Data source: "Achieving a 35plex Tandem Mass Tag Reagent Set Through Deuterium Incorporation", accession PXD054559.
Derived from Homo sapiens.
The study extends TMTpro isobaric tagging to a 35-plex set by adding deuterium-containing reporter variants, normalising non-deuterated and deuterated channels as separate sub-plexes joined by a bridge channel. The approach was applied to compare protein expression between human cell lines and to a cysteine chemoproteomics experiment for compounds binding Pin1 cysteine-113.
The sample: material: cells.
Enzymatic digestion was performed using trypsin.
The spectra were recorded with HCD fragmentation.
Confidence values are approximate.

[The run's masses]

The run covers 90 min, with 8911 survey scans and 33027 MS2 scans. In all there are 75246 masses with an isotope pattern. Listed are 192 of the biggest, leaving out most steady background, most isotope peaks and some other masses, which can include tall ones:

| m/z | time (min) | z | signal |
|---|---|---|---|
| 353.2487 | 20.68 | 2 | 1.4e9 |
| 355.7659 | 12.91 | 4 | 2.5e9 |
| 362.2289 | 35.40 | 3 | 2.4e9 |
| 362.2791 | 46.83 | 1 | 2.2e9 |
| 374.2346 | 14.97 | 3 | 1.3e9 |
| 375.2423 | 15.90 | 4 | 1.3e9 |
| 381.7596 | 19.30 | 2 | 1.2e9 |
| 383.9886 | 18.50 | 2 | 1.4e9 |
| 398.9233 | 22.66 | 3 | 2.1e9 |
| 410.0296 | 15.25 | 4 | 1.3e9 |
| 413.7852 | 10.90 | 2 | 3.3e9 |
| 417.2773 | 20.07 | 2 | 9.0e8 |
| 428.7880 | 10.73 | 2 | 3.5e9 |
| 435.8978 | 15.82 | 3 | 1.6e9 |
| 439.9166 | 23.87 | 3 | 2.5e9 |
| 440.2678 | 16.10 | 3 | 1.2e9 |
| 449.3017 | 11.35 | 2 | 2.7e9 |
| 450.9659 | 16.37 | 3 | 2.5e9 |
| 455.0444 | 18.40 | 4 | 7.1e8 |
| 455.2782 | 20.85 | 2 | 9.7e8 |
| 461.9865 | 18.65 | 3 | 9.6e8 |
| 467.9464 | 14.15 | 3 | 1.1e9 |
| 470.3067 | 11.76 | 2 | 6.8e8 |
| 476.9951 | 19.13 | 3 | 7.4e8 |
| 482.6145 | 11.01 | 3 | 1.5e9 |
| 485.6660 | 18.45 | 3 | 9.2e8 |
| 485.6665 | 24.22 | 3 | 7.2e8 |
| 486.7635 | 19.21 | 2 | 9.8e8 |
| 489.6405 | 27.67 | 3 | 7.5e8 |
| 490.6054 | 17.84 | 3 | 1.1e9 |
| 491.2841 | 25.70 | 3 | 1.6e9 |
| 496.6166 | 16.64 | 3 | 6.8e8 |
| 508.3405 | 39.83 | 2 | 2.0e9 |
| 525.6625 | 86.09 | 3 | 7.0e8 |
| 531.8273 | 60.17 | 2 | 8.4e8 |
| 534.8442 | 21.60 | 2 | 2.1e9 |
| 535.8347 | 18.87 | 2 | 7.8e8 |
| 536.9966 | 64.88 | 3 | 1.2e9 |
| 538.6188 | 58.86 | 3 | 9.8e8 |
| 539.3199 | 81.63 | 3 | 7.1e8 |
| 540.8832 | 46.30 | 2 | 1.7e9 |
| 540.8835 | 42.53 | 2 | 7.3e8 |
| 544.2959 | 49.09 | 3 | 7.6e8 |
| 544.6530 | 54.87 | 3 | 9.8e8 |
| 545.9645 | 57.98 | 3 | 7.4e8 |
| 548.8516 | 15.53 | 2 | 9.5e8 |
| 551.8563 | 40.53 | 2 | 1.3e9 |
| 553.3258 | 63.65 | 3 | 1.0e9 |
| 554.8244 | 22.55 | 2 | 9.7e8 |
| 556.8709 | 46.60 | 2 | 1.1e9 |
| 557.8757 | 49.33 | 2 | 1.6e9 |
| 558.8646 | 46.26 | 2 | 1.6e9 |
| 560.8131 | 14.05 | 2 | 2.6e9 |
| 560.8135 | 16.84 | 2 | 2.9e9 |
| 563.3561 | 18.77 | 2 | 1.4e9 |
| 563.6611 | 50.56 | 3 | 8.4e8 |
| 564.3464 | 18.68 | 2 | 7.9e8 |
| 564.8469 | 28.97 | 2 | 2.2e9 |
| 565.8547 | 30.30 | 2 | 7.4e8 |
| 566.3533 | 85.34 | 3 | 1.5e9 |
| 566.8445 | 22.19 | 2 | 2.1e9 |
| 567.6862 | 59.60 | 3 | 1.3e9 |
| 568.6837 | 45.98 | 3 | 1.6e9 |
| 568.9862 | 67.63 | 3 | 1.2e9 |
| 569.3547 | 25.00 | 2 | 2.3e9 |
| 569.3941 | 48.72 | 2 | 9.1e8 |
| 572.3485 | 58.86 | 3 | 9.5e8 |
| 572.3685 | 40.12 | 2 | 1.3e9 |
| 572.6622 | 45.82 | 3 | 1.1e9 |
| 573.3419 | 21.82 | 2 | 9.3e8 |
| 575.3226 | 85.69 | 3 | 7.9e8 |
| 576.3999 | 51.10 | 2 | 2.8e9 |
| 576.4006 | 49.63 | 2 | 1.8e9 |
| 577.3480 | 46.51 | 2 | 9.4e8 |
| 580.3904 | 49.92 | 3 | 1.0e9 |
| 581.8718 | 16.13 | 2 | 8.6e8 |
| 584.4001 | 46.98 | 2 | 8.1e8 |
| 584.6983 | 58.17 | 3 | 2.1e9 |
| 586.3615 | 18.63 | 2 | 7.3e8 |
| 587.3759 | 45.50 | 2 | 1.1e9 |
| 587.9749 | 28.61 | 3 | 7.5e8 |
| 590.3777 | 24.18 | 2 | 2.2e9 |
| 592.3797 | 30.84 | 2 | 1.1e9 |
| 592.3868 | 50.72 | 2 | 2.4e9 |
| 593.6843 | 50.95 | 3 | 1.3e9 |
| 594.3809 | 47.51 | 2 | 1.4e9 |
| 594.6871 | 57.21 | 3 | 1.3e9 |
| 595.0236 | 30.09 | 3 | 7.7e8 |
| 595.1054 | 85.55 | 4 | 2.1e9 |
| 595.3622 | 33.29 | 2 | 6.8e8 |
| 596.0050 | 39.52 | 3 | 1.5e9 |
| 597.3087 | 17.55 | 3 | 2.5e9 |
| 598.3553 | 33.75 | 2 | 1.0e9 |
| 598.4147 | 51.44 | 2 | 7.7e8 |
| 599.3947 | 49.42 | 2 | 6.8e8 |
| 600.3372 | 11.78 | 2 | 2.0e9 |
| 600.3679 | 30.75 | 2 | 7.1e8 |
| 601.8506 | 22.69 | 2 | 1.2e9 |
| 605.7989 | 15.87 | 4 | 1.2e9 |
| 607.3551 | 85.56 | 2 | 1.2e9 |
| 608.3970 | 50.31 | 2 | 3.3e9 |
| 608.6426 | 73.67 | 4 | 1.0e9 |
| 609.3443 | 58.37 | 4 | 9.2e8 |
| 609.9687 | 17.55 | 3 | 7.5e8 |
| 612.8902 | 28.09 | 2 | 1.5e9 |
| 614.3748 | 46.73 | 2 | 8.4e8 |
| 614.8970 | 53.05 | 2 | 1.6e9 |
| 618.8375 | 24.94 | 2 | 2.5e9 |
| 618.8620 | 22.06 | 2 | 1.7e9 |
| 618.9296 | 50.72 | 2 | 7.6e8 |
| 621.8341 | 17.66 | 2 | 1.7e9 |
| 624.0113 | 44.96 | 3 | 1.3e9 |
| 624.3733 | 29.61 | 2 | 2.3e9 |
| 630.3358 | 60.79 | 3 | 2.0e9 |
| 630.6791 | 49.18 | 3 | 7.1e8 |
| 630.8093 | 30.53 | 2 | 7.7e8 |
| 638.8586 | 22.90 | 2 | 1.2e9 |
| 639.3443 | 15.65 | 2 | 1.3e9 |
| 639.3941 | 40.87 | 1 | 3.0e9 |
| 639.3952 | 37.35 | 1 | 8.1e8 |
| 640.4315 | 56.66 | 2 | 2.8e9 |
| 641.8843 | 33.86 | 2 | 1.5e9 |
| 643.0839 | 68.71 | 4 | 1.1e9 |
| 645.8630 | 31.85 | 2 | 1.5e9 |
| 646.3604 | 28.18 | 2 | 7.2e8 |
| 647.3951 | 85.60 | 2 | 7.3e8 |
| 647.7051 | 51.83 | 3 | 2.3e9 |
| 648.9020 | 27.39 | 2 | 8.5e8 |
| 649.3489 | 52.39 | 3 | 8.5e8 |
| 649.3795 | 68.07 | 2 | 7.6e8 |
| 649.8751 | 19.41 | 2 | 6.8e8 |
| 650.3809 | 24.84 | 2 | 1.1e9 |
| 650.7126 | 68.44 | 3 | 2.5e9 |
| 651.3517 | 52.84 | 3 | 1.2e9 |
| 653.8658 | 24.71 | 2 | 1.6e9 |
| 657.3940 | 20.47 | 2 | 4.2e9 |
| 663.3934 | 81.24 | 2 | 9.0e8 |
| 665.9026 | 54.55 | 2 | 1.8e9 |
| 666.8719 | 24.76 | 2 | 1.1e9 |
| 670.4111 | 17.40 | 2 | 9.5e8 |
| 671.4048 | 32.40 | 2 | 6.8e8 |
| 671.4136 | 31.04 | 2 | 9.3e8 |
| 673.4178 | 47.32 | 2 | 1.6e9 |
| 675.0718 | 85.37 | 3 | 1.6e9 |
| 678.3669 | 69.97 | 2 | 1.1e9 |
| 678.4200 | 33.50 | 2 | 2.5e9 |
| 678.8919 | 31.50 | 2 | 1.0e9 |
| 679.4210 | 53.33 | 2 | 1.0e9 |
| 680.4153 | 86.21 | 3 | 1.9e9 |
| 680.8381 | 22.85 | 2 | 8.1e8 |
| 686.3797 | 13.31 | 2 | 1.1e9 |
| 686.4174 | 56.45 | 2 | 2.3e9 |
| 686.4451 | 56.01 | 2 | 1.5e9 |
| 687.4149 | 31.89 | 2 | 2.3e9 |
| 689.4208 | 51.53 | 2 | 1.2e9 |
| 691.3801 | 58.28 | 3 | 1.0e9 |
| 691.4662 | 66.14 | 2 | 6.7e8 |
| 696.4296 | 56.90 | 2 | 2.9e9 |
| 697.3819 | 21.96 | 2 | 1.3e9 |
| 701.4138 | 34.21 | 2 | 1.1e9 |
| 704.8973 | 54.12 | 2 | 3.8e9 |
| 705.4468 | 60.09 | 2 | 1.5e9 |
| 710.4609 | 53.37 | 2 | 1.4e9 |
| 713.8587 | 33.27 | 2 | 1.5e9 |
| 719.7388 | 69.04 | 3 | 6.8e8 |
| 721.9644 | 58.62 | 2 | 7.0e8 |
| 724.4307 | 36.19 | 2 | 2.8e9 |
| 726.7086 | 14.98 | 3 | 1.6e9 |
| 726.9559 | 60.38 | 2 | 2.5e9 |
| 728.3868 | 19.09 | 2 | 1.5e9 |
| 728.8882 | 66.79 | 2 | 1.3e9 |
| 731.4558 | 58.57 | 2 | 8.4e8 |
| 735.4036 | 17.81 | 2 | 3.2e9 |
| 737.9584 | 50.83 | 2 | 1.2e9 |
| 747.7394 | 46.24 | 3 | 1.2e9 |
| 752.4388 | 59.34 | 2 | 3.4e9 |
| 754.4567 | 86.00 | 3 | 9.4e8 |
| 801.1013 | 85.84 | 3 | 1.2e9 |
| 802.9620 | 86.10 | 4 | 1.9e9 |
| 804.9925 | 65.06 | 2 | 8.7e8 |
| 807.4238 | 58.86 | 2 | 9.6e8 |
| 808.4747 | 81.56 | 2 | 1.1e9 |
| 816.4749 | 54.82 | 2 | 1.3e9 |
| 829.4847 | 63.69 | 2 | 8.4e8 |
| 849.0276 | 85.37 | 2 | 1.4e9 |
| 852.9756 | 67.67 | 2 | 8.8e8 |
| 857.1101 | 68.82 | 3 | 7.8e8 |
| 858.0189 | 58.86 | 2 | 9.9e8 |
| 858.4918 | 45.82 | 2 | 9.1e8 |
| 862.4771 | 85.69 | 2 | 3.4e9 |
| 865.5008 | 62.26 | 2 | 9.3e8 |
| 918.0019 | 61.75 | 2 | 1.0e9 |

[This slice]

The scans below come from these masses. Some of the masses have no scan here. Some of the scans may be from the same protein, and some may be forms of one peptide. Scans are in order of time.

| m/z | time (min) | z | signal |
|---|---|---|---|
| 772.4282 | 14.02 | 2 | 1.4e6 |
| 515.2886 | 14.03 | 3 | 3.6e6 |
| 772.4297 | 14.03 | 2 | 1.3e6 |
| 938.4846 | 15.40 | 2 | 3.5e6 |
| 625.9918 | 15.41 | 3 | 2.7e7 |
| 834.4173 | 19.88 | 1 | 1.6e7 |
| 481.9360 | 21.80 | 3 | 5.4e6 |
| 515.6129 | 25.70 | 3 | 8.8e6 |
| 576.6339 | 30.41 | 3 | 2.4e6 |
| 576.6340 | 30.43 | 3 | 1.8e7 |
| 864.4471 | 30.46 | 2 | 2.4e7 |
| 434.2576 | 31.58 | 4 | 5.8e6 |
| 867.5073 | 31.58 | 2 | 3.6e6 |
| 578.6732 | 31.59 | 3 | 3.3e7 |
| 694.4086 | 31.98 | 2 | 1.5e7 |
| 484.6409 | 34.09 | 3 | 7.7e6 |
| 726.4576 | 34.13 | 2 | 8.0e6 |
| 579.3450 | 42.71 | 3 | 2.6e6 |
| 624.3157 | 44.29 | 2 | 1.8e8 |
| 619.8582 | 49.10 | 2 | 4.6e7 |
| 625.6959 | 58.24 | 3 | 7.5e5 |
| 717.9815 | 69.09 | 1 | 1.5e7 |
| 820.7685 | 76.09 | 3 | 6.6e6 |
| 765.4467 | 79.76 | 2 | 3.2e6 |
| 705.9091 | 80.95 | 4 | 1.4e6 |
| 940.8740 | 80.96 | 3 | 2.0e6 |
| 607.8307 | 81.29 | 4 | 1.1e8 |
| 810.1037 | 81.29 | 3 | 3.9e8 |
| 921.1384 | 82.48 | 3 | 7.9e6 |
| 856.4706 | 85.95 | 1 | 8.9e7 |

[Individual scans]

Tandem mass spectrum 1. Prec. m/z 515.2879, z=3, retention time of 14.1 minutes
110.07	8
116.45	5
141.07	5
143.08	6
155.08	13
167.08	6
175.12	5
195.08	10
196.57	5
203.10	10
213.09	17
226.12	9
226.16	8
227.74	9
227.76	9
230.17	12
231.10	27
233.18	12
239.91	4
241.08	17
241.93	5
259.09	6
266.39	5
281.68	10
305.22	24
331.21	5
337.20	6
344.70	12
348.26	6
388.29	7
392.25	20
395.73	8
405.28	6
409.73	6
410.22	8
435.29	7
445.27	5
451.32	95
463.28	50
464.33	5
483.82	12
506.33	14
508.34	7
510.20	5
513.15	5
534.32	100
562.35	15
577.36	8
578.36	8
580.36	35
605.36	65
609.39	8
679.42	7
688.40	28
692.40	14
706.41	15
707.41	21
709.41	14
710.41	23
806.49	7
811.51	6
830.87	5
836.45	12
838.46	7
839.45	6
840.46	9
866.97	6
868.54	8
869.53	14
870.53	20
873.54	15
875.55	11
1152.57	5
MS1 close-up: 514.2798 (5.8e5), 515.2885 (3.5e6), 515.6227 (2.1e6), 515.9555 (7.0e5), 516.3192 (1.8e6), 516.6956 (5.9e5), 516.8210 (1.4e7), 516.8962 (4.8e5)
Call: (tmtpro)-SAAATEEEK(tmtpro) [secure]
Source protein: ATP-dependent RNA helicase DHX29 (DHX29, Q7Z478)
Fragment matches: 534.32 -> b(3) | 451.32 -> y(1) | 605.36 -> b(4) | 463.28 -> b(2) | 580.36 -> y(2) | 688.40 -> b(5)-H2O | 231.10 -> internal TE | 305.22 -> intact tag | 392.25 -> b(1) | 241.08 -> internal EE-H2O | 213.09 -> internal TE-H2O | 562.35 -> y(2)-H2O | 706.41 -> b(5) | 506.33 -> a(3) | 709.41 -> y(3) | 203.10 -> internal TE-CO | 281.68 -> y(2)-H2O 2+ | 226.16 -> y(1) 2+ | 577.36 -> a(4) | 435.29 -> a(2) | 838.46 -> y(4) | 259.09 -> internal EE | 143.08 -> internal AA | 445.27 -> b(2)-H2O

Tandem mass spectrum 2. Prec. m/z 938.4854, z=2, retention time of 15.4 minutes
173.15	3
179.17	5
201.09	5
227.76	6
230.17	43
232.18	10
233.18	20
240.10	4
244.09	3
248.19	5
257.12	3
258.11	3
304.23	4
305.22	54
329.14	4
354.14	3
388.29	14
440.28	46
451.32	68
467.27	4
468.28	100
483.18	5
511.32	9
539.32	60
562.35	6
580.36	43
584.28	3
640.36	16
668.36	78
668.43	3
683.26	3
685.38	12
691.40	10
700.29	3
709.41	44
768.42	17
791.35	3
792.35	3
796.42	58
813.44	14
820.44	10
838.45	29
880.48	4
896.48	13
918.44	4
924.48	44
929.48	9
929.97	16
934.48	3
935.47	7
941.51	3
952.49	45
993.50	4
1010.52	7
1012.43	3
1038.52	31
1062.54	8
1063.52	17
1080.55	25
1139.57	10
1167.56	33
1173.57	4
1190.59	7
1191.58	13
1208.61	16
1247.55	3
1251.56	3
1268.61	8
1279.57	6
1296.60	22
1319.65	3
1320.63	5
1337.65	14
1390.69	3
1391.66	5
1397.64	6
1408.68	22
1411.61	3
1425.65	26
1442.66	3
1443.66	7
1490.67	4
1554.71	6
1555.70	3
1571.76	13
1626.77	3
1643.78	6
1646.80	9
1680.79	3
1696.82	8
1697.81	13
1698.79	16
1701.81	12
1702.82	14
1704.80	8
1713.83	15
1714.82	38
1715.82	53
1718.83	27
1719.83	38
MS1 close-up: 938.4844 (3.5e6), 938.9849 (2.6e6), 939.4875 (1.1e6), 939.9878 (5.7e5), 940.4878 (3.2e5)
Call: (tmtpro)-YAEQQNEEEK(tmtpro) [secure]
Source protein: ATP-dependent RNA helicase DHX29 (DHX29, Q7Z478)
Fragment matches: 468.28 -> b(1) | 668.36 -> b(3) | 451.32 -> y(1) | 539.32 -> b(2) | 796.42 -> b(4) | 305.22 -> intact tag | 440.28 -> a(1) | 952.49 -> y(5) | 924.48 -> b(5) | 709.41 -> y(3) | 580.36 -> y(2) | 1167.56 -> b(7) | 1038.52 -> b(6) | 838.45 -> y(4) | 1425.65 -> b(9) | 1080.55 -> y(6) | 1296.60 -> b(8) | 1408.68 -> y(9) | 1063.52 -> y(6)-NH3 | 768.42 -> a(4) | 640.36 -> a(3) | 929.97 -> prec-NH3 2+ | 1208.61 -> y(7) | 1337.65 -> y(8) | 896.48 -> a(5) | 1191.58 -> y(7)-NH3 | 820.44 -> y(4)-H2O | 1139.57 -> a(7) | 691.40 -> y(3)-H2O | 511.32 -> a(2) | 929.48 -> prec-H2O 2+ | 1062.54 -> y(6)-H2O | 1268.61 -> a(8) | 1010.52 -> a(6) | 935.47 -> y(5)-NH3 | 1190.59 -> y(7)-H2O | 562.35 -> y(2)-H2O | 1279.57 -> b(8)-NH3 | 1391.66 -> y(9)-NH3 | 1320.63 -> y(8)-NH3 | 201.09 -> internal AE | 240.10 -> internal EQ-H2O | 329.14 -> internal AEQ | 244.09 -> internal NE | 1319.65 -> y(8)-H2O | 1390.69 -> y(9)-H2O | 257.12 -> internal QQ | 934.48 -> y(5)-H2O | 258.11 -> internal EQ

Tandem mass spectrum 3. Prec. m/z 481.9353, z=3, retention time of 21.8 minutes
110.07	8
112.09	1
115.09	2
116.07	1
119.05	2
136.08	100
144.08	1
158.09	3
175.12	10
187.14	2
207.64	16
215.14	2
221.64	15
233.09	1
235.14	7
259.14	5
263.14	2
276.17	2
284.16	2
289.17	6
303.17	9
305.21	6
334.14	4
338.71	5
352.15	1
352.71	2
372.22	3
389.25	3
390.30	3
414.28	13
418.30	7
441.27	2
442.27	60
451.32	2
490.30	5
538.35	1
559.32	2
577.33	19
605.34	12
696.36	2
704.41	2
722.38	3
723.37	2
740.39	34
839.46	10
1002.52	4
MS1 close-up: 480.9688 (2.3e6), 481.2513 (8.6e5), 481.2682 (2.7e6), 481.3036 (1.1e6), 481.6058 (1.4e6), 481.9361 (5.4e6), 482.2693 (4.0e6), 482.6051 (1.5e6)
Call: (tmtpro)-HYVYSTLTR [secure]
Source protein: Protein FAM83B (FAM83B, Q5T0W9)
Fragment matches: 136.08 -> Y immonium | 442.27 -> b(1) | 740.39 -> y(6) | 577.33 -> y(5) | 221.64 -> b(1) 2+ | 414.28 -> a(1) | 605.34 -> b(2) | 175.12 -> y(1) | 839.46 -> y(7) | 303.17 -> b(2) 2+ | 110.07 -> H immonium | 235.14 -> internal YV-CO | 305.21 -> intact tag | 259.14 -> y(2)-NH3 | 490.30 -> y(4) | 334.14 -> internal YST-H2O | 1002.52 -> y(8) | 158.09 -> y(1)-NH3 | 722.38 -> y(6)-H2O | 372.22 -> y(3)-NH3 | 389.25 -> y(3) | 276.17 -> y(2) | 215.14 -> internal TL | 704.41 -> b(3) | 352.71 -> b(3) 2+ | 723.37 -> y(6)-NH3 | 187.14 -> internal TL-CO | 263.14 -> internal YV | 559.32 -> y(5)-H2O | 112.09 -> R-NH3 immonium | 352.15 -> internal YST

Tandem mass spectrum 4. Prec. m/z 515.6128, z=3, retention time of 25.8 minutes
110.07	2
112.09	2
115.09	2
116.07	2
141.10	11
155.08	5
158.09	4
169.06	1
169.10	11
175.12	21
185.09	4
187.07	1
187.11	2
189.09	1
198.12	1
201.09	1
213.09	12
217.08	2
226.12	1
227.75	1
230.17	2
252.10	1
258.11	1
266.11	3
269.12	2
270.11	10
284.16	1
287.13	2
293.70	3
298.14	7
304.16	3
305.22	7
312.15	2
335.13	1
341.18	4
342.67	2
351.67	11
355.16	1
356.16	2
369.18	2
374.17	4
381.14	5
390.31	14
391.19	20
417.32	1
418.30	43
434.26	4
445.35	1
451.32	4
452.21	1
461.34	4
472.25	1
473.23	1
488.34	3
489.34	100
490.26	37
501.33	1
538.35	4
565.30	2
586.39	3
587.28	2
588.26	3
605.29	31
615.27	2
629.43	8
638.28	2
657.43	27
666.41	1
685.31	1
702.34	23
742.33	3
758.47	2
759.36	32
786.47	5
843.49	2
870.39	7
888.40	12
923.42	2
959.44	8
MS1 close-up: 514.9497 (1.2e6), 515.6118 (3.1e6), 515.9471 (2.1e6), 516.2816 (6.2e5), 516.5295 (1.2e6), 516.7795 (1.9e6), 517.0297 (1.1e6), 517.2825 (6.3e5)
Call: (tmtpro)-IAPAEGPDVSER [secure]
Source protein: Insulin-like growth factor 2 mRNA-binding protein 2 (IGF2BP2, Q9Y6M1)
Fragment matches: 489.34 -> b(2) | 418.30 -> b(1) | 490.26 -> y(4) | 759.36 -> y(7) | 605.29 -> y(5) | 657.43 -> b(4) | 702.34 -> y(6) | 175.12 -> y(1) | 391.19 -> y(3) | 390.31 -> a(1) | 888.40 -> y(8) | 213.09 -> internal PD | 169.10 -> internal AP | 351.67 -> y(6) 2+ | 141.10 -> internal AP-CO | 270.11 -> internal GPD | 959.44 -> y(9) | 629.43 -> a(4) | 305.22 -> intact tag | 298.14 -> internal PAE | 870.39 -> y(8)-H2O | 155.08 -> internal GP | 786.47 -> b(5) | 374.17 -> y(3)-NH3 | 461.34 -> a(2) | 185.09 -> internal PD-CO | 158.09 -> y(1)-NH3 | 586.39 -> b(3) | 304.16 -> y(2) | 588.26 -> y(5)-NH3 | 742.33 -> y(7)-NH3 | 217.08 -> internal SE | 843.49 -> b(6) | 587.28 -> y(5)-H2O | 287.13 -> y(2)-NH3 | 758.47 -> a(5) | 312.15 -> internal PDV | 187.11 -> internal VS | 369.18 -> internal APAE | 112.09 -> R-NH3 immonium | 342.67 -> y(6)-H2O 2+ | 355.16 -> internal PAEG | 169.06 -> internal EG-H2O | 685.31 -> y(6)-NH3 | 472.25 -> y(4)-H2O | 473.23 -> y(4)-NH3 | 189.09 -> internal SE-CO | 201.09 -> internal AE | 258.11 -> internal AEG | 452.21 -> internal PAEGP | 187.07 -> internal EG

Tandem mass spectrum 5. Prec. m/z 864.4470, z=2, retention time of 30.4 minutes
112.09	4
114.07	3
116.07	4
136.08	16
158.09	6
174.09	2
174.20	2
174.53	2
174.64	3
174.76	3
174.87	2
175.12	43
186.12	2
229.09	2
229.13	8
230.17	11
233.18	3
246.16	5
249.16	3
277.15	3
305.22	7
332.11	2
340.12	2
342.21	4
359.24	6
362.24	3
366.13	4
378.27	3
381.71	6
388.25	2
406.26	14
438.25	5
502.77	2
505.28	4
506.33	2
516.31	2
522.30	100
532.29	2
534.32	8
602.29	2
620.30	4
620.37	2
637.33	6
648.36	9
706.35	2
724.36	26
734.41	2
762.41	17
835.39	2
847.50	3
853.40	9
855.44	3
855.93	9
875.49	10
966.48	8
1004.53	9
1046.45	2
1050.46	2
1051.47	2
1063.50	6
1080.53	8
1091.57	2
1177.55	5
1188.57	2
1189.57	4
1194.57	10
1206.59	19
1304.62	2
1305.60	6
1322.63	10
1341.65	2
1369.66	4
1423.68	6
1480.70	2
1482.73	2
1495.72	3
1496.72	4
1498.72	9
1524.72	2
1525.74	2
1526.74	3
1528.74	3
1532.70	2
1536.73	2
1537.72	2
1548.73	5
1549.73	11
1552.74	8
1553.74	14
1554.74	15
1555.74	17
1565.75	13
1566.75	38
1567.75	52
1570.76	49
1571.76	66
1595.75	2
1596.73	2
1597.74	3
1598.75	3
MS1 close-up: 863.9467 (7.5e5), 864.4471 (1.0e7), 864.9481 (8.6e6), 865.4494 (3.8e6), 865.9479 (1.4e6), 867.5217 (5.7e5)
Call: (tmtpro)-TQNNLESDYLAR [secure]
Source protein: Uncharacterized protein FLJ45252 (Q6ZSR9)
Fragment matches: 522.30 -> y(4) | 175.12 -> y(1) | 724.36 -> y(6) | 1206.59 -> b(8) | 762.41 -> b(4) | 136.08 -> Y immonium | 406.26 -> b(1) | 1322.63 -> y(11) | 875.49 -> b(5) | 1194.57 -> y(10) | 648.36 -> b(3) | 1004.53 -> b(6) | 855.93 -> prec-NH3 2+ | 853.40 -> y(7) | 966.48 -> y(8) | 534.32 -> b(2) | 1080.53 -> y(9) | 229.13 -> y(2)-NH3 | 305.22 -> intact tag | 158.09 -> y(1)-NH3 | 359.24 -> y(3) | 1063.50 -> y(9)-NH3 | 637.33 -> y(5) | 1305.60 -> y(11)-NH3 | 1177.55 -> y(10)-NH3 | 246.16 -> y(2) | 1369.66 -> b(9) | 112.09 -> R-NH3 immonium | 342.21 -> y(3)-NH3 | 1189.57 -> b(8)-NH3 | 620.30 -> y(5)-NH3 | 505.28 -> y(4)-NH3 | 366.13 -> internal SDY | 378.27 -> a(1) | 249.16 -> internal YL-CO | 847.50 -> a(5) | 855.44 -> prec-H2O 2+ | 277.15 -> internal YL | 506.33 -> a(2) | 332.11 -> internal ESD | 734.41 -> a(4) | 1304.62 -> y(11)-H2O | 1091.57 -> b(7) | 706.35 -> y(6)-H2O | 1482.73 -> b(10) | 1188.57 -> b(8)-H2O | 229.09 -> internal NN | 620.37 -> a(3) | 835.39 -> y(7)-H2O | 516.31 -> b(2)-H2O

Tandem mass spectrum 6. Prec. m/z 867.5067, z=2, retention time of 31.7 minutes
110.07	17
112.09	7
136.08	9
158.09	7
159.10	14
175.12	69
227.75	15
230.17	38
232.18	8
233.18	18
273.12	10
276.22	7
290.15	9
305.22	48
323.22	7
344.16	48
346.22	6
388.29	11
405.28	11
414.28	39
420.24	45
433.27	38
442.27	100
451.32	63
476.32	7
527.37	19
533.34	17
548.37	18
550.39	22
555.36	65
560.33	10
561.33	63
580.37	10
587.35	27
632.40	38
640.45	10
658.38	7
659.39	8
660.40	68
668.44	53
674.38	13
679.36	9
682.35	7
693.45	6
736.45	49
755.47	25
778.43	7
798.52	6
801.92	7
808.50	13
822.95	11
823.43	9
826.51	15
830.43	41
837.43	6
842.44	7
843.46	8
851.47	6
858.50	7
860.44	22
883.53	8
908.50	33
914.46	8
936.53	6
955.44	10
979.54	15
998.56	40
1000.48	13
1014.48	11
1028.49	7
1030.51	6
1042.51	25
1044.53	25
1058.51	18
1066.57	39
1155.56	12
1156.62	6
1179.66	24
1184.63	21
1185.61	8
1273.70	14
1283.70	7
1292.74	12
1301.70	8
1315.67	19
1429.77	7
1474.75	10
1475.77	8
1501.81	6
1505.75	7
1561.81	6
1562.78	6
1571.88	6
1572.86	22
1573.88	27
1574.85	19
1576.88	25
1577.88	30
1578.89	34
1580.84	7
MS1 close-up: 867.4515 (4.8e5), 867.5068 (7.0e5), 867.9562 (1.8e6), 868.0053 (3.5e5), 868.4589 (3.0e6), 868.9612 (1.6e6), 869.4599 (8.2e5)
Call: (tmtpro)-HLLSAGDGEVK(tmtpro) [secure]
Source protein: THO complex subunit 6 (THOC6, Q86W42)
Fragment matches: 442.27 -> b(1) | 555.36 -> b(2) | 451.32 -> y(1) | 668.44 -> b(3) | 736.45 -> y(4) | 305.22 -> intact tag | 998.56 -> b(7) | 414.28 -> a(1) | 1066.57 -> y(8) | 908.50 -> y(6) | 755.47 -> b(4) | 1179.66 -> y(9) | 550.39 -> y(2) | 1184.63 -> b(9) | 527.37 -> a(2) | 110.07 -> H immonium | 979.54 -> y(7) | 826.51 -> b(5) | 808.50 -> b(5)-H2O | 1292.74 -> y(10) | 640.45 -> a(3) | 883.53 -> b(6) | 858.50 -> prec-H2O 2+ | 1283.70 -> b(10)

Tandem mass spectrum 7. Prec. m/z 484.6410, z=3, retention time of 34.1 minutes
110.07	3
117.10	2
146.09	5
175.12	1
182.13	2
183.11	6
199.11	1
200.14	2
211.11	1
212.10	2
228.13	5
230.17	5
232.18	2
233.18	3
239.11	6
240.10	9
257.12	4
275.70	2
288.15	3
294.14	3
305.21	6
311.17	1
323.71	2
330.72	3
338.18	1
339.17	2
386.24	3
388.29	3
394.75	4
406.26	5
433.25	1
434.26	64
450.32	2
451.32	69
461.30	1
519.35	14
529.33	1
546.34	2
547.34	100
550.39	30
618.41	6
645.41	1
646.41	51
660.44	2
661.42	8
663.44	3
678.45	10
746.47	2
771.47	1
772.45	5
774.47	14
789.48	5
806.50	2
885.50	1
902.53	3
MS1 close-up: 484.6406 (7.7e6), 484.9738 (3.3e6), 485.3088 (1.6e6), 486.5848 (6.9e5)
Call: (tmtpro)-EIVQQVK(tmtpro) [secure]
Source protein: Insulin-like growth factor 2 mRNA-binding protein 2 (IGF2BP2, Q9Y6M1)
Fragment matches: 547.34 -> b(2) | 451.32 -> y(1) | 434.26 -> b(1) | 646.41 -> b(3) | 550.39 -> y(2) | 774.47 -> b(4) | 519.35 -> a(2) | 678.45 -> y(3) | 661.42 -> y(3)-NH3 | 618.41 -> a(3) | 305.21 -> intact tag | 406.26 -> a(1) | 789.48 -> y(4)-NH3 | 228.13 -> internal VQ | 257.12 -> internal QQ | 902.53 -> b(5) | 660.44 -> y(3)-H2O | 200.14 -> internal VQ-CO | 746.47 -> a(4) | 806.50 -> y(4) | 275.70 -> y(2) 2+ | 529.33 -> b(2)-H2O | 885.50 -> b(5)-NH3

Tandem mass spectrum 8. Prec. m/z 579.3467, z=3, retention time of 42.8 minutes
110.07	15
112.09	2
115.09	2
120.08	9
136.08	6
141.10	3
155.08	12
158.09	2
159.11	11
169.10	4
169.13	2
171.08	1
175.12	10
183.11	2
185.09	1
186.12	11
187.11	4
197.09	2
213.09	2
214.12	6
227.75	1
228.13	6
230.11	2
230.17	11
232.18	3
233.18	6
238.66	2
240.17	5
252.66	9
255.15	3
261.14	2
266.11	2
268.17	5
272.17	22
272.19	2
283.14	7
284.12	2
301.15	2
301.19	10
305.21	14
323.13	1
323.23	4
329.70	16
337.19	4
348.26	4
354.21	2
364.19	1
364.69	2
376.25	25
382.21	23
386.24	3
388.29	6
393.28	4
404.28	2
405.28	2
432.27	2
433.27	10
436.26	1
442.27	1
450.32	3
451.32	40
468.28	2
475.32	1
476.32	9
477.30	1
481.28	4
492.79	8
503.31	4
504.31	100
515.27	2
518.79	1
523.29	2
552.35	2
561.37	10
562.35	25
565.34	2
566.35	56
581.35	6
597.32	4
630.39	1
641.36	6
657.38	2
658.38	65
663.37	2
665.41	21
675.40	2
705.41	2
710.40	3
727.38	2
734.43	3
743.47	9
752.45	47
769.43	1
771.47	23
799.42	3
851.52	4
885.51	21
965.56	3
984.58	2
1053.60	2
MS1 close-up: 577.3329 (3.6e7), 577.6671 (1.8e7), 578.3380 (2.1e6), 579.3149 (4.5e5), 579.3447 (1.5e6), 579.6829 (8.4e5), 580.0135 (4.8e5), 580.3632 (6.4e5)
Call: (tmtpro)-AQPGLNVSVDK(tmtpro) [secure]
Source protein: Zinc finger protein 195 (ZNF195, O14628)
Fragment matches: 504.31 -> b(2) | 658.38 -> b(4) | 566.35 -> y(2) | 752.45 -> y(4) | 451.32 -> y(1) | 376.25 -> b(1) | 382.21 -> internal PGLN | 771.47 -> b(5) | 885.51 -> b(6) | 665.41 -> y(3) | 305.21 -> intact tag | 155.08 -> internal PG | 186.12 -> internal NV-CO | 159.11 -> internal VS-CO | 476.32 -> a(2) | 743.47 -> a(5) | 283.14 -> internal QPG | 641.36 -> b(4)-NH3 | 214.12 -> internal NV | 228.13 -> internal LN | 268.17 -> internal PGL | 187.11 -> internal VS | 481.28 -> internal PGLNV | 169.10 -> internal VS-H2O | 348.26 -> a(1) | 851.52 -> y(5) | 734.43 -> y(4)-H2O | 965.56 -> y(6) | 1053.60 -> b(8)-H2O | 301.15 -> internal NVS | 984.58 -> b(7) | 630.39 -> a(4)

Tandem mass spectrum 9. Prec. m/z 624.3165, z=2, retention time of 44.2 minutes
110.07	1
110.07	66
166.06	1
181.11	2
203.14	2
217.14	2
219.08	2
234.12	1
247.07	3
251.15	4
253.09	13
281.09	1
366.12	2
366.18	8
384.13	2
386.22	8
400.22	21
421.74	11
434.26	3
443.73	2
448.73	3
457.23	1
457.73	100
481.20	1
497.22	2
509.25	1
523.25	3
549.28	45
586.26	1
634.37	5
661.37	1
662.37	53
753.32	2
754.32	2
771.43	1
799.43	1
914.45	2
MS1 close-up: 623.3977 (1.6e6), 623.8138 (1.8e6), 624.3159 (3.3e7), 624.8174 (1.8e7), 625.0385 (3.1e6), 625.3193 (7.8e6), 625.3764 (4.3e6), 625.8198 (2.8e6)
Call: (tmtpro)-EDLHDMLA [secure]
Source protein: Myosin regulatory light chain 12A (MYL12A, P19105) (or a close relative)
Fragment matches: 457.73 -> b(5) 2+ | 110.07 -> H immonium | 662.37 -> b(3) | 549.28 -> b(2) | 400.22 -> b(4) 2+ | 253.09 -> internal HD | 366.18 -> internal DLH | 634.37 -> a(3) | 251.15 -> internal LH | 523.25 -> b(6) 2+ | 448.73 -> b(5)-H2O 2+ | 247.07 -> internal DM | 434.26 -> b(1) | 914.45 -> b(5) | 219.08 -> internal DM-CO | 203.14 -> y(2) | 384.13 -> internal HDM | 497.22 -> internal LHDM | 481.20 -> internal DLHD | 799.43 -> b(4) | 771.43 -> a(4) | 586.26 -> y(5)

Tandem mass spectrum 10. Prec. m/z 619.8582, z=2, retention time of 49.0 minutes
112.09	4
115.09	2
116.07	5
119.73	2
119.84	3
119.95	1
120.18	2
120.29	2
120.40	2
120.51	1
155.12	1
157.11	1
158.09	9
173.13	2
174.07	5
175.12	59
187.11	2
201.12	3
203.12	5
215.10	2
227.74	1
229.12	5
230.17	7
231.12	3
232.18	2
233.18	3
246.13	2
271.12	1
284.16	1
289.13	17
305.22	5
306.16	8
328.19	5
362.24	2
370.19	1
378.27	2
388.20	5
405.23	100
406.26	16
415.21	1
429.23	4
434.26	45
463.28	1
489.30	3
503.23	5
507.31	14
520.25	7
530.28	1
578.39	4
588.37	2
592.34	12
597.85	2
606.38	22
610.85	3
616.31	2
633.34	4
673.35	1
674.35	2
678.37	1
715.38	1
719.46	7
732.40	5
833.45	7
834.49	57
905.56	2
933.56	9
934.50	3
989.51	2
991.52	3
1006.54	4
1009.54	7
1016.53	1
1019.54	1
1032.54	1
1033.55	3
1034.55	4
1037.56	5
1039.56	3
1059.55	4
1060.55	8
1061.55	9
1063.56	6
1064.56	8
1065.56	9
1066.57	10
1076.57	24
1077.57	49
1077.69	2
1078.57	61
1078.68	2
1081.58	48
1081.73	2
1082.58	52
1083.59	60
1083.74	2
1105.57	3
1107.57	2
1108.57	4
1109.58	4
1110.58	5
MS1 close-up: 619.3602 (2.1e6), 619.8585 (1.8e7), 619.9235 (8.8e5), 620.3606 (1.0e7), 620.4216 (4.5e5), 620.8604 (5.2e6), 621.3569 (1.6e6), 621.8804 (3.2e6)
Call: (tmtpro)-TTVLDVMR [secure]
Source protein: Tubulin gamma-2 chain (TUBG2, Q9NRH3) (or a close relative)
Fragment matches: 405.23 -> y(3) | 175.12 -> y(1) | 834.49 -> b(5) | 606.38 -> b(3) | 289.13 -> y(2)-NH3 | 406.26 -> b(1) | 507.31 -> b(2) | 933.56 -> b(6) | 158.09 -> y(1)-NH3 | 306.16 -> y(2) | 520.25 -> y(4) | 833.45 -> y(7) | 719.46 -> b(4) | 388.20 -> y(3)-NH3 | 305.22 -> intact tag | 503.23 -> y(4)-NH3 | 732.40 -> y(6) | 328.19 -> internal VLD | 429.23 -> internal TVLD | 112.09 -> R-NH3 immonium | 578.39 -> a(3) | 633.34 -> y(5) | 489.30 -> b(2)-H2O | 610.85 -> prec-H2O 2+ | 616.31 -> y(5)-NH3 | 588.37 -> b(3)-H2O | 905.56 -> a(6) | 378.27 -> a(1) | 157.11 -> y(1)-H2O | 715.38 -> y(6)-NH3

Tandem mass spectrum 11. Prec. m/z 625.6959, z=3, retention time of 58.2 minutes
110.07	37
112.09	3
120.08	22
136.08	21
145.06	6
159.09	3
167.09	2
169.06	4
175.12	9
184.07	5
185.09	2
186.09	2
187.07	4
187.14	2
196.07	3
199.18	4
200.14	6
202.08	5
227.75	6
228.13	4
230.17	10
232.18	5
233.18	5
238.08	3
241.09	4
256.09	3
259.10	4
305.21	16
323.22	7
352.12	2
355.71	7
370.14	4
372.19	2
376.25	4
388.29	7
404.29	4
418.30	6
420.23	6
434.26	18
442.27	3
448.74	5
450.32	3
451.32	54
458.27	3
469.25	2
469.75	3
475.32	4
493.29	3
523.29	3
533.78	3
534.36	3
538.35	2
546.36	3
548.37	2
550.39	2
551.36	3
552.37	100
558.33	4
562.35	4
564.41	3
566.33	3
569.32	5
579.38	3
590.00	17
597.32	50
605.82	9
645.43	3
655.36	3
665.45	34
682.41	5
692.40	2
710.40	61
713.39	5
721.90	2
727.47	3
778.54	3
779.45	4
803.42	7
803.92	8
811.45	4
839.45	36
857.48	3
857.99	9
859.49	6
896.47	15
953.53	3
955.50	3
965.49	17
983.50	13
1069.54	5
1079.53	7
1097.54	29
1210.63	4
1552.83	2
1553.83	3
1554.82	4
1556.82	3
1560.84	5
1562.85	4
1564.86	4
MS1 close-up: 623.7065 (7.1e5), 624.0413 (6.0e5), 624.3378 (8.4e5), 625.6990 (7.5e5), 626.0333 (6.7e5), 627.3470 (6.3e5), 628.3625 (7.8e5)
Call: (tmtpro)-EYLEGSNLITK(tmtpro) [secure]
Source protein: SLIT-ROBO Rho GTPase-activating protein 1 (SRGAP1, Q7Z6B7)
Fragment matches: 552.37 -> y(2) | 710.40 -> b(3) | 451.32 -> y(1) | 597.32 -> b(2) | 839.45 -> b(4) | 665.45 -> y(3) | 1097.54 -> b(7) | 136.08 -> Y immonium | 434.26 -> b(1) | 965.49 -> b(6)-H2O | 305.21 -> intact tag | 896.47 -> b(5) | 983.50 -> b(6) | 1079.53 -> b(7)-H2O | 200.14 -> internal NL-CO | 145.06 -> internal GS | 202.08 -> internal SN | 682.41 -> a(3) | 1069.54 -> a(7) | 184.07 -> internal SN-H2O | 569.32 -> a(2) | 1210.63 -> b(8) | 241.09 -> internal GSN-H2O | 169.06 -> internal EG-H2O | 811.45 -> a(4) | 259.10 -> internal GSN | 187.07 -> internal EG | 228.13 -> internal NL | 955.50 -> a(6) | 778.54 -> y(4) | 534.36 -> y(2)-H2O | 372.19 -> internal GSNL | 692.40 -> b(3)-H2O

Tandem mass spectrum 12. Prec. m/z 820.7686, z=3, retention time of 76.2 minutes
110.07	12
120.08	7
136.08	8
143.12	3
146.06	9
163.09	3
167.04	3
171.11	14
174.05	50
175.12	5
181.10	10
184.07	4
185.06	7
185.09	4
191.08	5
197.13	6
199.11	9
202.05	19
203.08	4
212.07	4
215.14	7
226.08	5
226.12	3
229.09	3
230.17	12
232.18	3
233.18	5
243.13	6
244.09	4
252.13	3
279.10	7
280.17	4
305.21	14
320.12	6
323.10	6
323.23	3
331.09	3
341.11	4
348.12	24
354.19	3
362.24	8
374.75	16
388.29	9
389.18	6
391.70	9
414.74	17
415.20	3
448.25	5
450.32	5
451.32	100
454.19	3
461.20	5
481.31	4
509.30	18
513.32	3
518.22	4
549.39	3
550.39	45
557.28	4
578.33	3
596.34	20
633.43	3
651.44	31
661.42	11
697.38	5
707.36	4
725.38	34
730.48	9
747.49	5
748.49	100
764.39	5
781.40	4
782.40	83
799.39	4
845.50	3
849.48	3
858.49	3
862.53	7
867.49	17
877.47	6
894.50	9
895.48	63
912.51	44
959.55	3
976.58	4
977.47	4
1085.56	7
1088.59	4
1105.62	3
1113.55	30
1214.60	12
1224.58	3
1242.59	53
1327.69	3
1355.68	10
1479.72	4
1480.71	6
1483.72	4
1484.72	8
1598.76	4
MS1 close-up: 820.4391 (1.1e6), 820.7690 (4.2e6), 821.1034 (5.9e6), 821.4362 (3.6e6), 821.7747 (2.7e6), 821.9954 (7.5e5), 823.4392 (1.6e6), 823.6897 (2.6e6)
Call: (tmtpro)-GFSEGLW(diox)EIENNPTVK(tmtpro) [probable]
Source protein: Hepatoma-derived growth factor (HDGF, P51858)
Fragment matches: 748.49 -> y(4) | 451.32 -> y(1) | 782.40 -> b(5) | 895.48 -> b(6) | 1242.59 -> b(8) | 550.39 -> y(2) | 725.38 -> b(4) | 651.44 -> y(3) | 1113.55 -> b(7) | 348.12 -> internal W(diox)E | 596.34 -> b(3) | 509.30 -> b(2) | 867.49 -> a(6) | 374.75 -> y(4) 2+ | 305.21 -> intact tag | 171.11 -> internal GL | 1214.60 -> a(8) | 1355.68 -> b(9) | 181.10 -> internal PT-H2O | 730.48 -> y(4)-H2O | 199.11 -> internal PT | 1484.72 -> b(10) | 362.24 -> b(1) | 862.53 -> y(5) | 1085.56 -> a(7) | 120.08 -> F immonium | 215.14 -> internal EI-CO | 243.13 -> internal EI | 877.47 -> b(6)-H2O | 389.18 -> internal GLW(diox) | 320.12 -> internal W(diox)E-CO | 226.08 -> internal EN-H2O | 697.38 -> a(4) | 764.39 -> b(5)-H2O | 461.20 -> internal LW(diox)E | 244.09 -> internal EN | 1088.59 -> y(7)-NH3 | 1598.76 -> b(11) | 976.58 -> y(6) | 518.22 -> internal EGLW(diox) | 481.31 -> a(2) | 1105.62 -> y(7) | 633.43 -> y(3)-H2O | 959.55 -> y(6)-NH3 | 1327.69 -> a(9) | 578.33 -> b(3)-H2O | 229.09 -> internal NN | 1224.58 -> b(8)-H2O | 143.12 -> internal GL-CO | 845.50 -> y(5)-NH3

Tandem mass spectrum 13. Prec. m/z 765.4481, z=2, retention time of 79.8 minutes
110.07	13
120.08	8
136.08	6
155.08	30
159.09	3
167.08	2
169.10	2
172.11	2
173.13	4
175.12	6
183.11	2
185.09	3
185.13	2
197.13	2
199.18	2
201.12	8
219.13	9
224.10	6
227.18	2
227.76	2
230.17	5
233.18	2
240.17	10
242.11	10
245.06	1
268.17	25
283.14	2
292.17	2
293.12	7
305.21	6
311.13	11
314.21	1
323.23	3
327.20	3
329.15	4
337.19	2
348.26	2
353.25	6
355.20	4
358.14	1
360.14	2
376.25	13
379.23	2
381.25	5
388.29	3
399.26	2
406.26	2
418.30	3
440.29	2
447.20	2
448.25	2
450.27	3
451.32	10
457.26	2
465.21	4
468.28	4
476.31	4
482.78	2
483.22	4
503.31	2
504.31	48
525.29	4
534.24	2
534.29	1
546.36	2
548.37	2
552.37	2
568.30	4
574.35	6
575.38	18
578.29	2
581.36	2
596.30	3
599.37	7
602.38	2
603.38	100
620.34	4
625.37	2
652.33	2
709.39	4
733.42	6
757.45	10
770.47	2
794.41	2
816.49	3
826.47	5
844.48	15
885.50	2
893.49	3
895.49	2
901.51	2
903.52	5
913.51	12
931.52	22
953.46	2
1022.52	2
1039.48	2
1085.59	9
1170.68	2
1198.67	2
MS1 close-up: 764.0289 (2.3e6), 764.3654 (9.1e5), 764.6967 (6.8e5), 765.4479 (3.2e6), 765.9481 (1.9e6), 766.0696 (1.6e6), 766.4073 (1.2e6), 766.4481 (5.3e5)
Call: (tmtpro)-AQVPGSSPGLLSL [secure]
Source protein: THO complex subunit 6 (THOC6, Q86W42)
Fragment matches: 603.38 -> b(3) | 504.31 -> b(2) | 155.08 -> internal PG | 268.17 -> internal PGL | 931.52 -> b(7) | 575.38 -> a(3) | 844.48 -> b(6) | 376.25 -> b(1) | 913.51 -> b(7)-H2O | 242.11 -> internal PGS | 757.45 -> b(5) | 1085.59 -> b(9) | 219.13 -> y(2) | 201.12 -> y(2)-H2O | 599.37 -> y(6) | 305.21 -> intact tag | 224.10 -> internal PGS-H2O | 381.25 -> internal PGLL | 903.52 -> a(7) | 826.47 -> b(6)-H2O | 329.15 -> internal PGSS | 483.22 -> internal PGSSPG | 468.28 -> internal PGLLS | 355.20 -> internal SPGL | 476.31 -> a(2) | 816.49 -> a(6) | 185.09 -> internal SP | 348.26 -> a(1) | 1198.67 -> b(10) | 199.18 -> internal LL-CO | 1170.68 -> a(10) | 581.36 -> y(6)-H2O | 227.18 -> internal LL | 197.13 -> internal VP | 167.08 -> internal SP-H2O | 314.21 -> y(3)-H2O

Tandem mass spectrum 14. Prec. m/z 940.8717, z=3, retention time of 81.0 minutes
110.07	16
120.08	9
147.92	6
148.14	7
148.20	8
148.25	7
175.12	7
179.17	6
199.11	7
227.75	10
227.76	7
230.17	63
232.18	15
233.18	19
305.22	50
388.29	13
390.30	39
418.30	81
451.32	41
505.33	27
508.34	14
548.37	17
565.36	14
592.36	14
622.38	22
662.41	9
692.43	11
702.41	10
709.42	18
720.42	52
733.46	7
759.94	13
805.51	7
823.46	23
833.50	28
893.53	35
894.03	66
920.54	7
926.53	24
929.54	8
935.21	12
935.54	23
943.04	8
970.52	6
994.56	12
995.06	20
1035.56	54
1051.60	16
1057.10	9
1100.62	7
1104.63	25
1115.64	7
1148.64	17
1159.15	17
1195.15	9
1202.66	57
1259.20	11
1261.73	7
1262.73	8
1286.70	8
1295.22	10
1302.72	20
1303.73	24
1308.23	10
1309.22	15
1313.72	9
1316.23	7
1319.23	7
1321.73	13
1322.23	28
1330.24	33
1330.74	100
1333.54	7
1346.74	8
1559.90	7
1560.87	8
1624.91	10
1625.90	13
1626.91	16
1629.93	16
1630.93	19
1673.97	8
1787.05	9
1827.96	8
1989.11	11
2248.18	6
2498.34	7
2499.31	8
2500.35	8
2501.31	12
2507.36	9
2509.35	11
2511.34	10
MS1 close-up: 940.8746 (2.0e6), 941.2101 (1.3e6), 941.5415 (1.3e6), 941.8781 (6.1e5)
Call: (tmtpro)-LSSQISDLLTRPTPALNSGGGK(tmtpro) [secure]
Source protein: Protein lin-54 homolog (LIN54, Q6MZP7)
Fragment matches: 418.30 -> b(1) | 894.03 -> y(15) 2+ isotope | 1035.56 -> b(7) | 720.42 -> b(4) | 305.22 -> intact tag | 451.32 -> y(1) | 390.30 -> a(1) | 893.53 -> y(15) 2+ | 833.50 -> b(5) | 505.33 -> b(2) | 1104.63 -> y(9) | 1303.73 -> y(11) isotope | 823.46 -> y(6) | 935.54 -> prec-NH3 3+ isotope | 622.38 -> y(4) | 995.06 -> y(17) 2+ isotope | 1302.72 -> y(11) | 709.42 -> y(5) | 1148.64 -> b(8) | 565.36 -> y(3) | 508.34 -> y(2) | 592.36 -> b(3) | 759.94 -> b(11) 2+ | 994.56 -> y(17) 2+ | 935.21 -> prec-NH3 3+ | 692.43 -> a(4) | 702.41 -> b(4)-H2O | 943.04 -> b(15) 2+ | 1262.73 -> b(9) isotope | 1559.90 -> y(13) | 805.51 -> a(5) | 1261.73 -> b(9) | 920.54 -> b(6)

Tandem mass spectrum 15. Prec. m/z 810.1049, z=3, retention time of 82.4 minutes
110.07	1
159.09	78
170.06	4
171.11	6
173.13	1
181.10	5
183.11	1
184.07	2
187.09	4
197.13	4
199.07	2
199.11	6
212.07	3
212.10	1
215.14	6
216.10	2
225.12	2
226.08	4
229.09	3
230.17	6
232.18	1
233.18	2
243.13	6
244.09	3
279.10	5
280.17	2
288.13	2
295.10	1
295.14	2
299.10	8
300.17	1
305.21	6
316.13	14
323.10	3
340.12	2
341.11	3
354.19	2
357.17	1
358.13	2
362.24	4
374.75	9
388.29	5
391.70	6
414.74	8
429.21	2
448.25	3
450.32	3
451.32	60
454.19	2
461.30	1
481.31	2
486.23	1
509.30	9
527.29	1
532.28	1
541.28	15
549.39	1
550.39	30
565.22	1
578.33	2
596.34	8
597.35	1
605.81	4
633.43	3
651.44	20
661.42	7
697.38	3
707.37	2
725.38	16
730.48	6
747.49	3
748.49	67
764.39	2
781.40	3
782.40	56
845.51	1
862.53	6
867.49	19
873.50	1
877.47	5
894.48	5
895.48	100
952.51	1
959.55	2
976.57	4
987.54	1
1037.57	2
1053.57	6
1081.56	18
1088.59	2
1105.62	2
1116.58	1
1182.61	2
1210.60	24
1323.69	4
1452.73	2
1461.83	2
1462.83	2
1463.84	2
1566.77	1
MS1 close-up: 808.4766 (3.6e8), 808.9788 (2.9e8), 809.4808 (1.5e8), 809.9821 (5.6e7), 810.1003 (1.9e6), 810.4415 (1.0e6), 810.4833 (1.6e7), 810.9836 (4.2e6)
Against scan 12, the neutral mass is about 31.99 Da lighter. Shared peaks include scan 12's y(1), y(2), y(3), y(4), y(4) 2+, y(5), y(6) and y(7). Shifted by that mass: that scan's b(7) to 1081.56, b(8) to 1210.60, b(9) to 1323.69, b(10) to 1452.73, b(11) to 1566.77.
Call: (tmtpro)-GFSEGLWEIENNPTVK(tmtpro) [secure]
Source protein: Hepatoma-derived growth factor (HDGF, P51858)
Fragment matches: 895.48 -> b(6) | 159.09 -> W immonium | 748.49 -> y(4) | 451.32 -> y(1) | 782.40 -> b(5) | 550.39 -> y(2) | 1210.60 -> b(8) | 651.44 -> y(3) | 867.49 -> a(6) | 1081.56 -> b(7) | 725.38 -> b(4) | 316.13 -> internal WE | 509.30 -> b(2) | 374.75 -> y(4) 2+ | 596.34 -> b(3) | 171.11 -> internal GL | 305.21 -> intact tag | 1053.57 -> a(7) | 215.14 -> internal EI-CO | 862.53 -> y(5) | 730.48 -> y(4)-H2O | 199.11 -> internal PT | 243.13 -> internal EI | 181.10 -> internal PT-H2O | 877.47 -> b(6)-H2O | 362.24 -> b(1) | 976.57 -> y(6) | 1323.69 -> b(9) | 226.08 -> internal EN-H2O | 633.43 -> y(3)-H2O | 229.09 -> internal NN | 697.38 -> a(4) | 244.09 -> internal EN | 1182.61 -> a(8) | 429.21 -> internal LWE | 1088.59 -> y(7)-NH3 | 1105.62 -> y(7) | 481.31 -> a(2) | 764.39 -> b(5)-H2O | 288.13 -> internal WE-CO | 578.33 -> b(3)-H2O | 707.37 -> b(4)-H2O | 225.12 -> internal EI-H2O | 1452.73 -> b(10) | 358.13 -> internal ENN | 959.55 -> y(6)-NH3 | 340.12 -> internal ENN-H2O | 845.51 -> y(5)-NH3 | 300.17 -> internal LW | 212.10 -> internal NP | 1566.77 -> b(11) | 486.23 -> internal EGLW

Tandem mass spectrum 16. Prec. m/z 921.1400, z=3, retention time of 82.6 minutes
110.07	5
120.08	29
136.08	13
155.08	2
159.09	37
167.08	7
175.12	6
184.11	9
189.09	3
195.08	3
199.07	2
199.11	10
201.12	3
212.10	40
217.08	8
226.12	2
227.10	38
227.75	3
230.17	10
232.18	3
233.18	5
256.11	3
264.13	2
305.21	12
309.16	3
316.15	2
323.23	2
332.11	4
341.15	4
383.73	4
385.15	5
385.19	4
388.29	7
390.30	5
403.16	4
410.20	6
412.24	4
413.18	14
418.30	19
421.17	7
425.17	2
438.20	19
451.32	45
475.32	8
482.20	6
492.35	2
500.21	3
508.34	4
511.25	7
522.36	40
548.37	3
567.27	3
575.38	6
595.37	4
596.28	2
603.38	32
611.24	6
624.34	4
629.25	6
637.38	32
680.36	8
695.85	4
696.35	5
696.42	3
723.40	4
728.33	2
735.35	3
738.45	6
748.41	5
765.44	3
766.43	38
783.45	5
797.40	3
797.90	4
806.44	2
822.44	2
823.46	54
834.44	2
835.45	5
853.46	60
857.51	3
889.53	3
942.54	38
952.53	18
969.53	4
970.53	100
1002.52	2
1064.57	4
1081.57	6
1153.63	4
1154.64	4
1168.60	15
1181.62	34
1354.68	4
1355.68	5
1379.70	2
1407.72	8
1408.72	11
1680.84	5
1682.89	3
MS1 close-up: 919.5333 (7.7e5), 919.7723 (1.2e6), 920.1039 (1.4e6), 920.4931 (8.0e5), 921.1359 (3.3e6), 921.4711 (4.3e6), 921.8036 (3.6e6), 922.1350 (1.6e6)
Call: (tmtpro)-LGQYGFPNPEWSEVSEDAK(tmtpro) [secure]
Source protein: MAP kinase-activated protein kinase 3 (MAPKAPK3, Q16644)
Fragment matches: 970.53 -> b(6) | 853.46 -> y(5) | 823.46 -> b(5) | 451.32 -> y(1) | 212.10 -> internal PN | 522.36 -> y(2) | 766.43 -> b(4) | 942.54 -> a(6) | 227.10 -> internal PE | 159.09 -> W immonium | 1181.62 -> b(8) | 603.38 -> b(3) | 637.38 -> y(3) | 120.08 -> F immonium | 438.20 -> internal PNPE | 418.30 -> b(1) | 952.53 -> y(6) | 1168.60 -> y(8) | 413.18 -> internal PEW | 136.08 -> Y immonium | 305.21 -> intact tag | 1408.72 -> b(10) isotope | 199.11 -> internal PE-CO | 184.11 -> internal PN-CO | 217.08 -> internal SE | 1407.72 -> b(10) | 475.32 -> b(2) | 1081.57 -> y(7) | 629.25 -> internal PEWSE | 738.45 -> a(4) | 575.38 -> a(3) | 385.15 -> internal EWS-H2O | 390.30 -> a(1) | 1355.68 -> y(9) isotope | 835.45 -> y(5)-H2O | 1680.84 -> b(12) | 748.41 -> y(4)-H2O | 341.15 -> internal NPE | 1354.68 -> y(9) | 1154.64 -> a(8) isotope | 1153.63 -> a(8) | 403.16 -> internal EWS | 332.11 -> internal SED | 309.16 -> internal PNP | 189.09 -> internal SE-CO | 500.21 -> internal PEWS | 316.15 -> internal SEV | 199.07 -> internal SE-H2O | 728.33 -> internal PEWSEV | 806.44 -> b(5)-NH3

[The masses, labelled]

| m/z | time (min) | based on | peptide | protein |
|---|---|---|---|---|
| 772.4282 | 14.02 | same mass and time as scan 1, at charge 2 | (tmtpro)-SAAATEEEK(tmtpro) | DHX29 |
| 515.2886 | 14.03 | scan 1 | (tmtpro)-SAAATEEEK(tmtpro) | DHX29 |
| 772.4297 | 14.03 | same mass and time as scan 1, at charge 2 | (tmtpro)-SAAATEEEK(tmtpro) | DHX29 |
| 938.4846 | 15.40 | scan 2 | (tmtpro)-YAEQQNEEEK(tmtpro) | DHX29 |
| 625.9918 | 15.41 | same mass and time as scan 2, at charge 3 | (tmtpro)-YAEQQNEEEK(tmtpro) | DHX29 |
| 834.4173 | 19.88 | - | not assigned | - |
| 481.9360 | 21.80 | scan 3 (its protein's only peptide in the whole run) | (tmtpro)-HYVYSTLTR | FAM83B (rests on one peptide) |
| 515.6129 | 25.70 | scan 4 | (tmtpro)-IAPAEGPDVSER | IGF2BP2 |
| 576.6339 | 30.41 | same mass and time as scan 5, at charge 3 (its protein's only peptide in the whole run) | (tmtpro)-TQNNLESDYLAR | Uncharacterized protein FLJ45252 (Q6ZSR9) (rests on one peptide) |
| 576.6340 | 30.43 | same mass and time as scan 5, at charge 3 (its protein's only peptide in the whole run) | (tmtpro)-TQNNLESDYLAR | Uncharacterized protein FLJ45252 (Q6ZSR9) (rests on one peptide) |
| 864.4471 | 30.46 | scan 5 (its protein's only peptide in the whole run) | (tmtpro)-TQNNLESDYLAR | Uncharacterized protein FLJ45252 (Q6ZSR9) (rests on one peptide) |
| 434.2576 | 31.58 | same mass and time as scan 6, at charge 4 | (tmtpro)-HLLSAGDGEVK(tmtpro) | THOC6 |
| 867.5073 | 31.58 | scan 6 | (tmtpro)-HLLSAGDGEVK(tmtpro) | THOC6 |
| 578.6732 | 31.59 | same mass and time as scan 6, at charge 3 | (tmtpro)-HLLSAGDGEVK(tmtpro) | THOC6 |
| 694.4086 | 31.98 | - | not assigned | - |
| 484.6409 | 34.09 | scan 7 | (tmtpro)-EIVQQVK(tmtpro) | IGF2BP2 |
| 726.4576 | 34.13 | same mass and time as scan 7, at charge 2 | (tmtpro)-EIVQQVK(tmtpro) | IGF2BP2 |
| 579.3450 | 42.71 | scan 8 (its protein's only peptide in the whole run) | (tmtpro)-AQPGLNVSVDK(tmtpro) | ZNF195 (rests on one peptide) |
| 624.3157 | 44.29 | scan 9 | (tmtpro)-EDLHDMLA | MYL12A (or a close relative) |
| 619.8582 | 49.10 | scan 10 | (tmtpro)-TTVLDVMR | TUBG2 (or a close relative) |
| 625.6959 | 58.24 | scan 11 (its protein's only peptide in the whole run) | (tmtpro)-EYLEGSNLITK(tmtpro) | SRGAP1 (rests on one peptide) |
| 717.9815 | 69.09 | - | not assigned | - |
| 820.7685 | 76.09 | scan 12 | (tmtpro)-GFSEGLW(diox)EIENNPTVK(tmtpro) | HDGF |
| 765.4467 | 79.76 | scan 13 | (tmtpro)-AQVPGSSPGLLSL | THOC6 |
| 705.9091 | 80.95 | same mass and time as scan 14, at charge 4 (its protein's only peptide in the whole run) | (tmtpro)-LSSQISDLLTRPTPALNSGGGK(tmtpro) | LIN54 (rests on one peptide) |
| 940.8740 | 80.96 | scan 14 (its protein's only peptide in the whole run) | (tmtpro)-LSSQISDLLTRPTPALNSGGGK(tmtpro) | LIN54 (rests on one peptide) |
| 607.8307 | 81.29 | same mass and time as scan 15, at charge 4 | (tmtpro)-GFSEGLWEIENNPTVK(tmtpro) | HDGF |
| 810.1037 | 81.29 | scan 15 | (tmtpro)-GFSEGLWEIENNPTVK(tmtpro) | HDGF |
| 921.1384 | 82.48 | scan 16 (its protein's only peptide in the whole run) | (tmtpro)-LGQYGFPNPEWSEVSEDAK(tmtpro) | MAPKAPK3 (rests on one peptide) |
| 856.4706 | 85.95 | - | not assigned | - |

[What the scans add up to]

- Scans 1 and 2: 2 peptides of ATP-dependent RNA helicase DHX29 (DHX29, Q7Z478). These scans cover residues 236-245 and 347-355 of its 1369 residues.
- Scans 4 and 7: 2 peptides of Insulin-like growth factor 2 mRNA-binding protein 2 (IGF2BP2, Q9Y6M1). These scans cover residues 463-474 and 577-583 of its 599 residues.
- Scans 6 and 13: 2 peptides of THO complex subunit 6 (THOC6, Q86W42). These scans cover residues 88-98 and 291-303 of its 341 residues.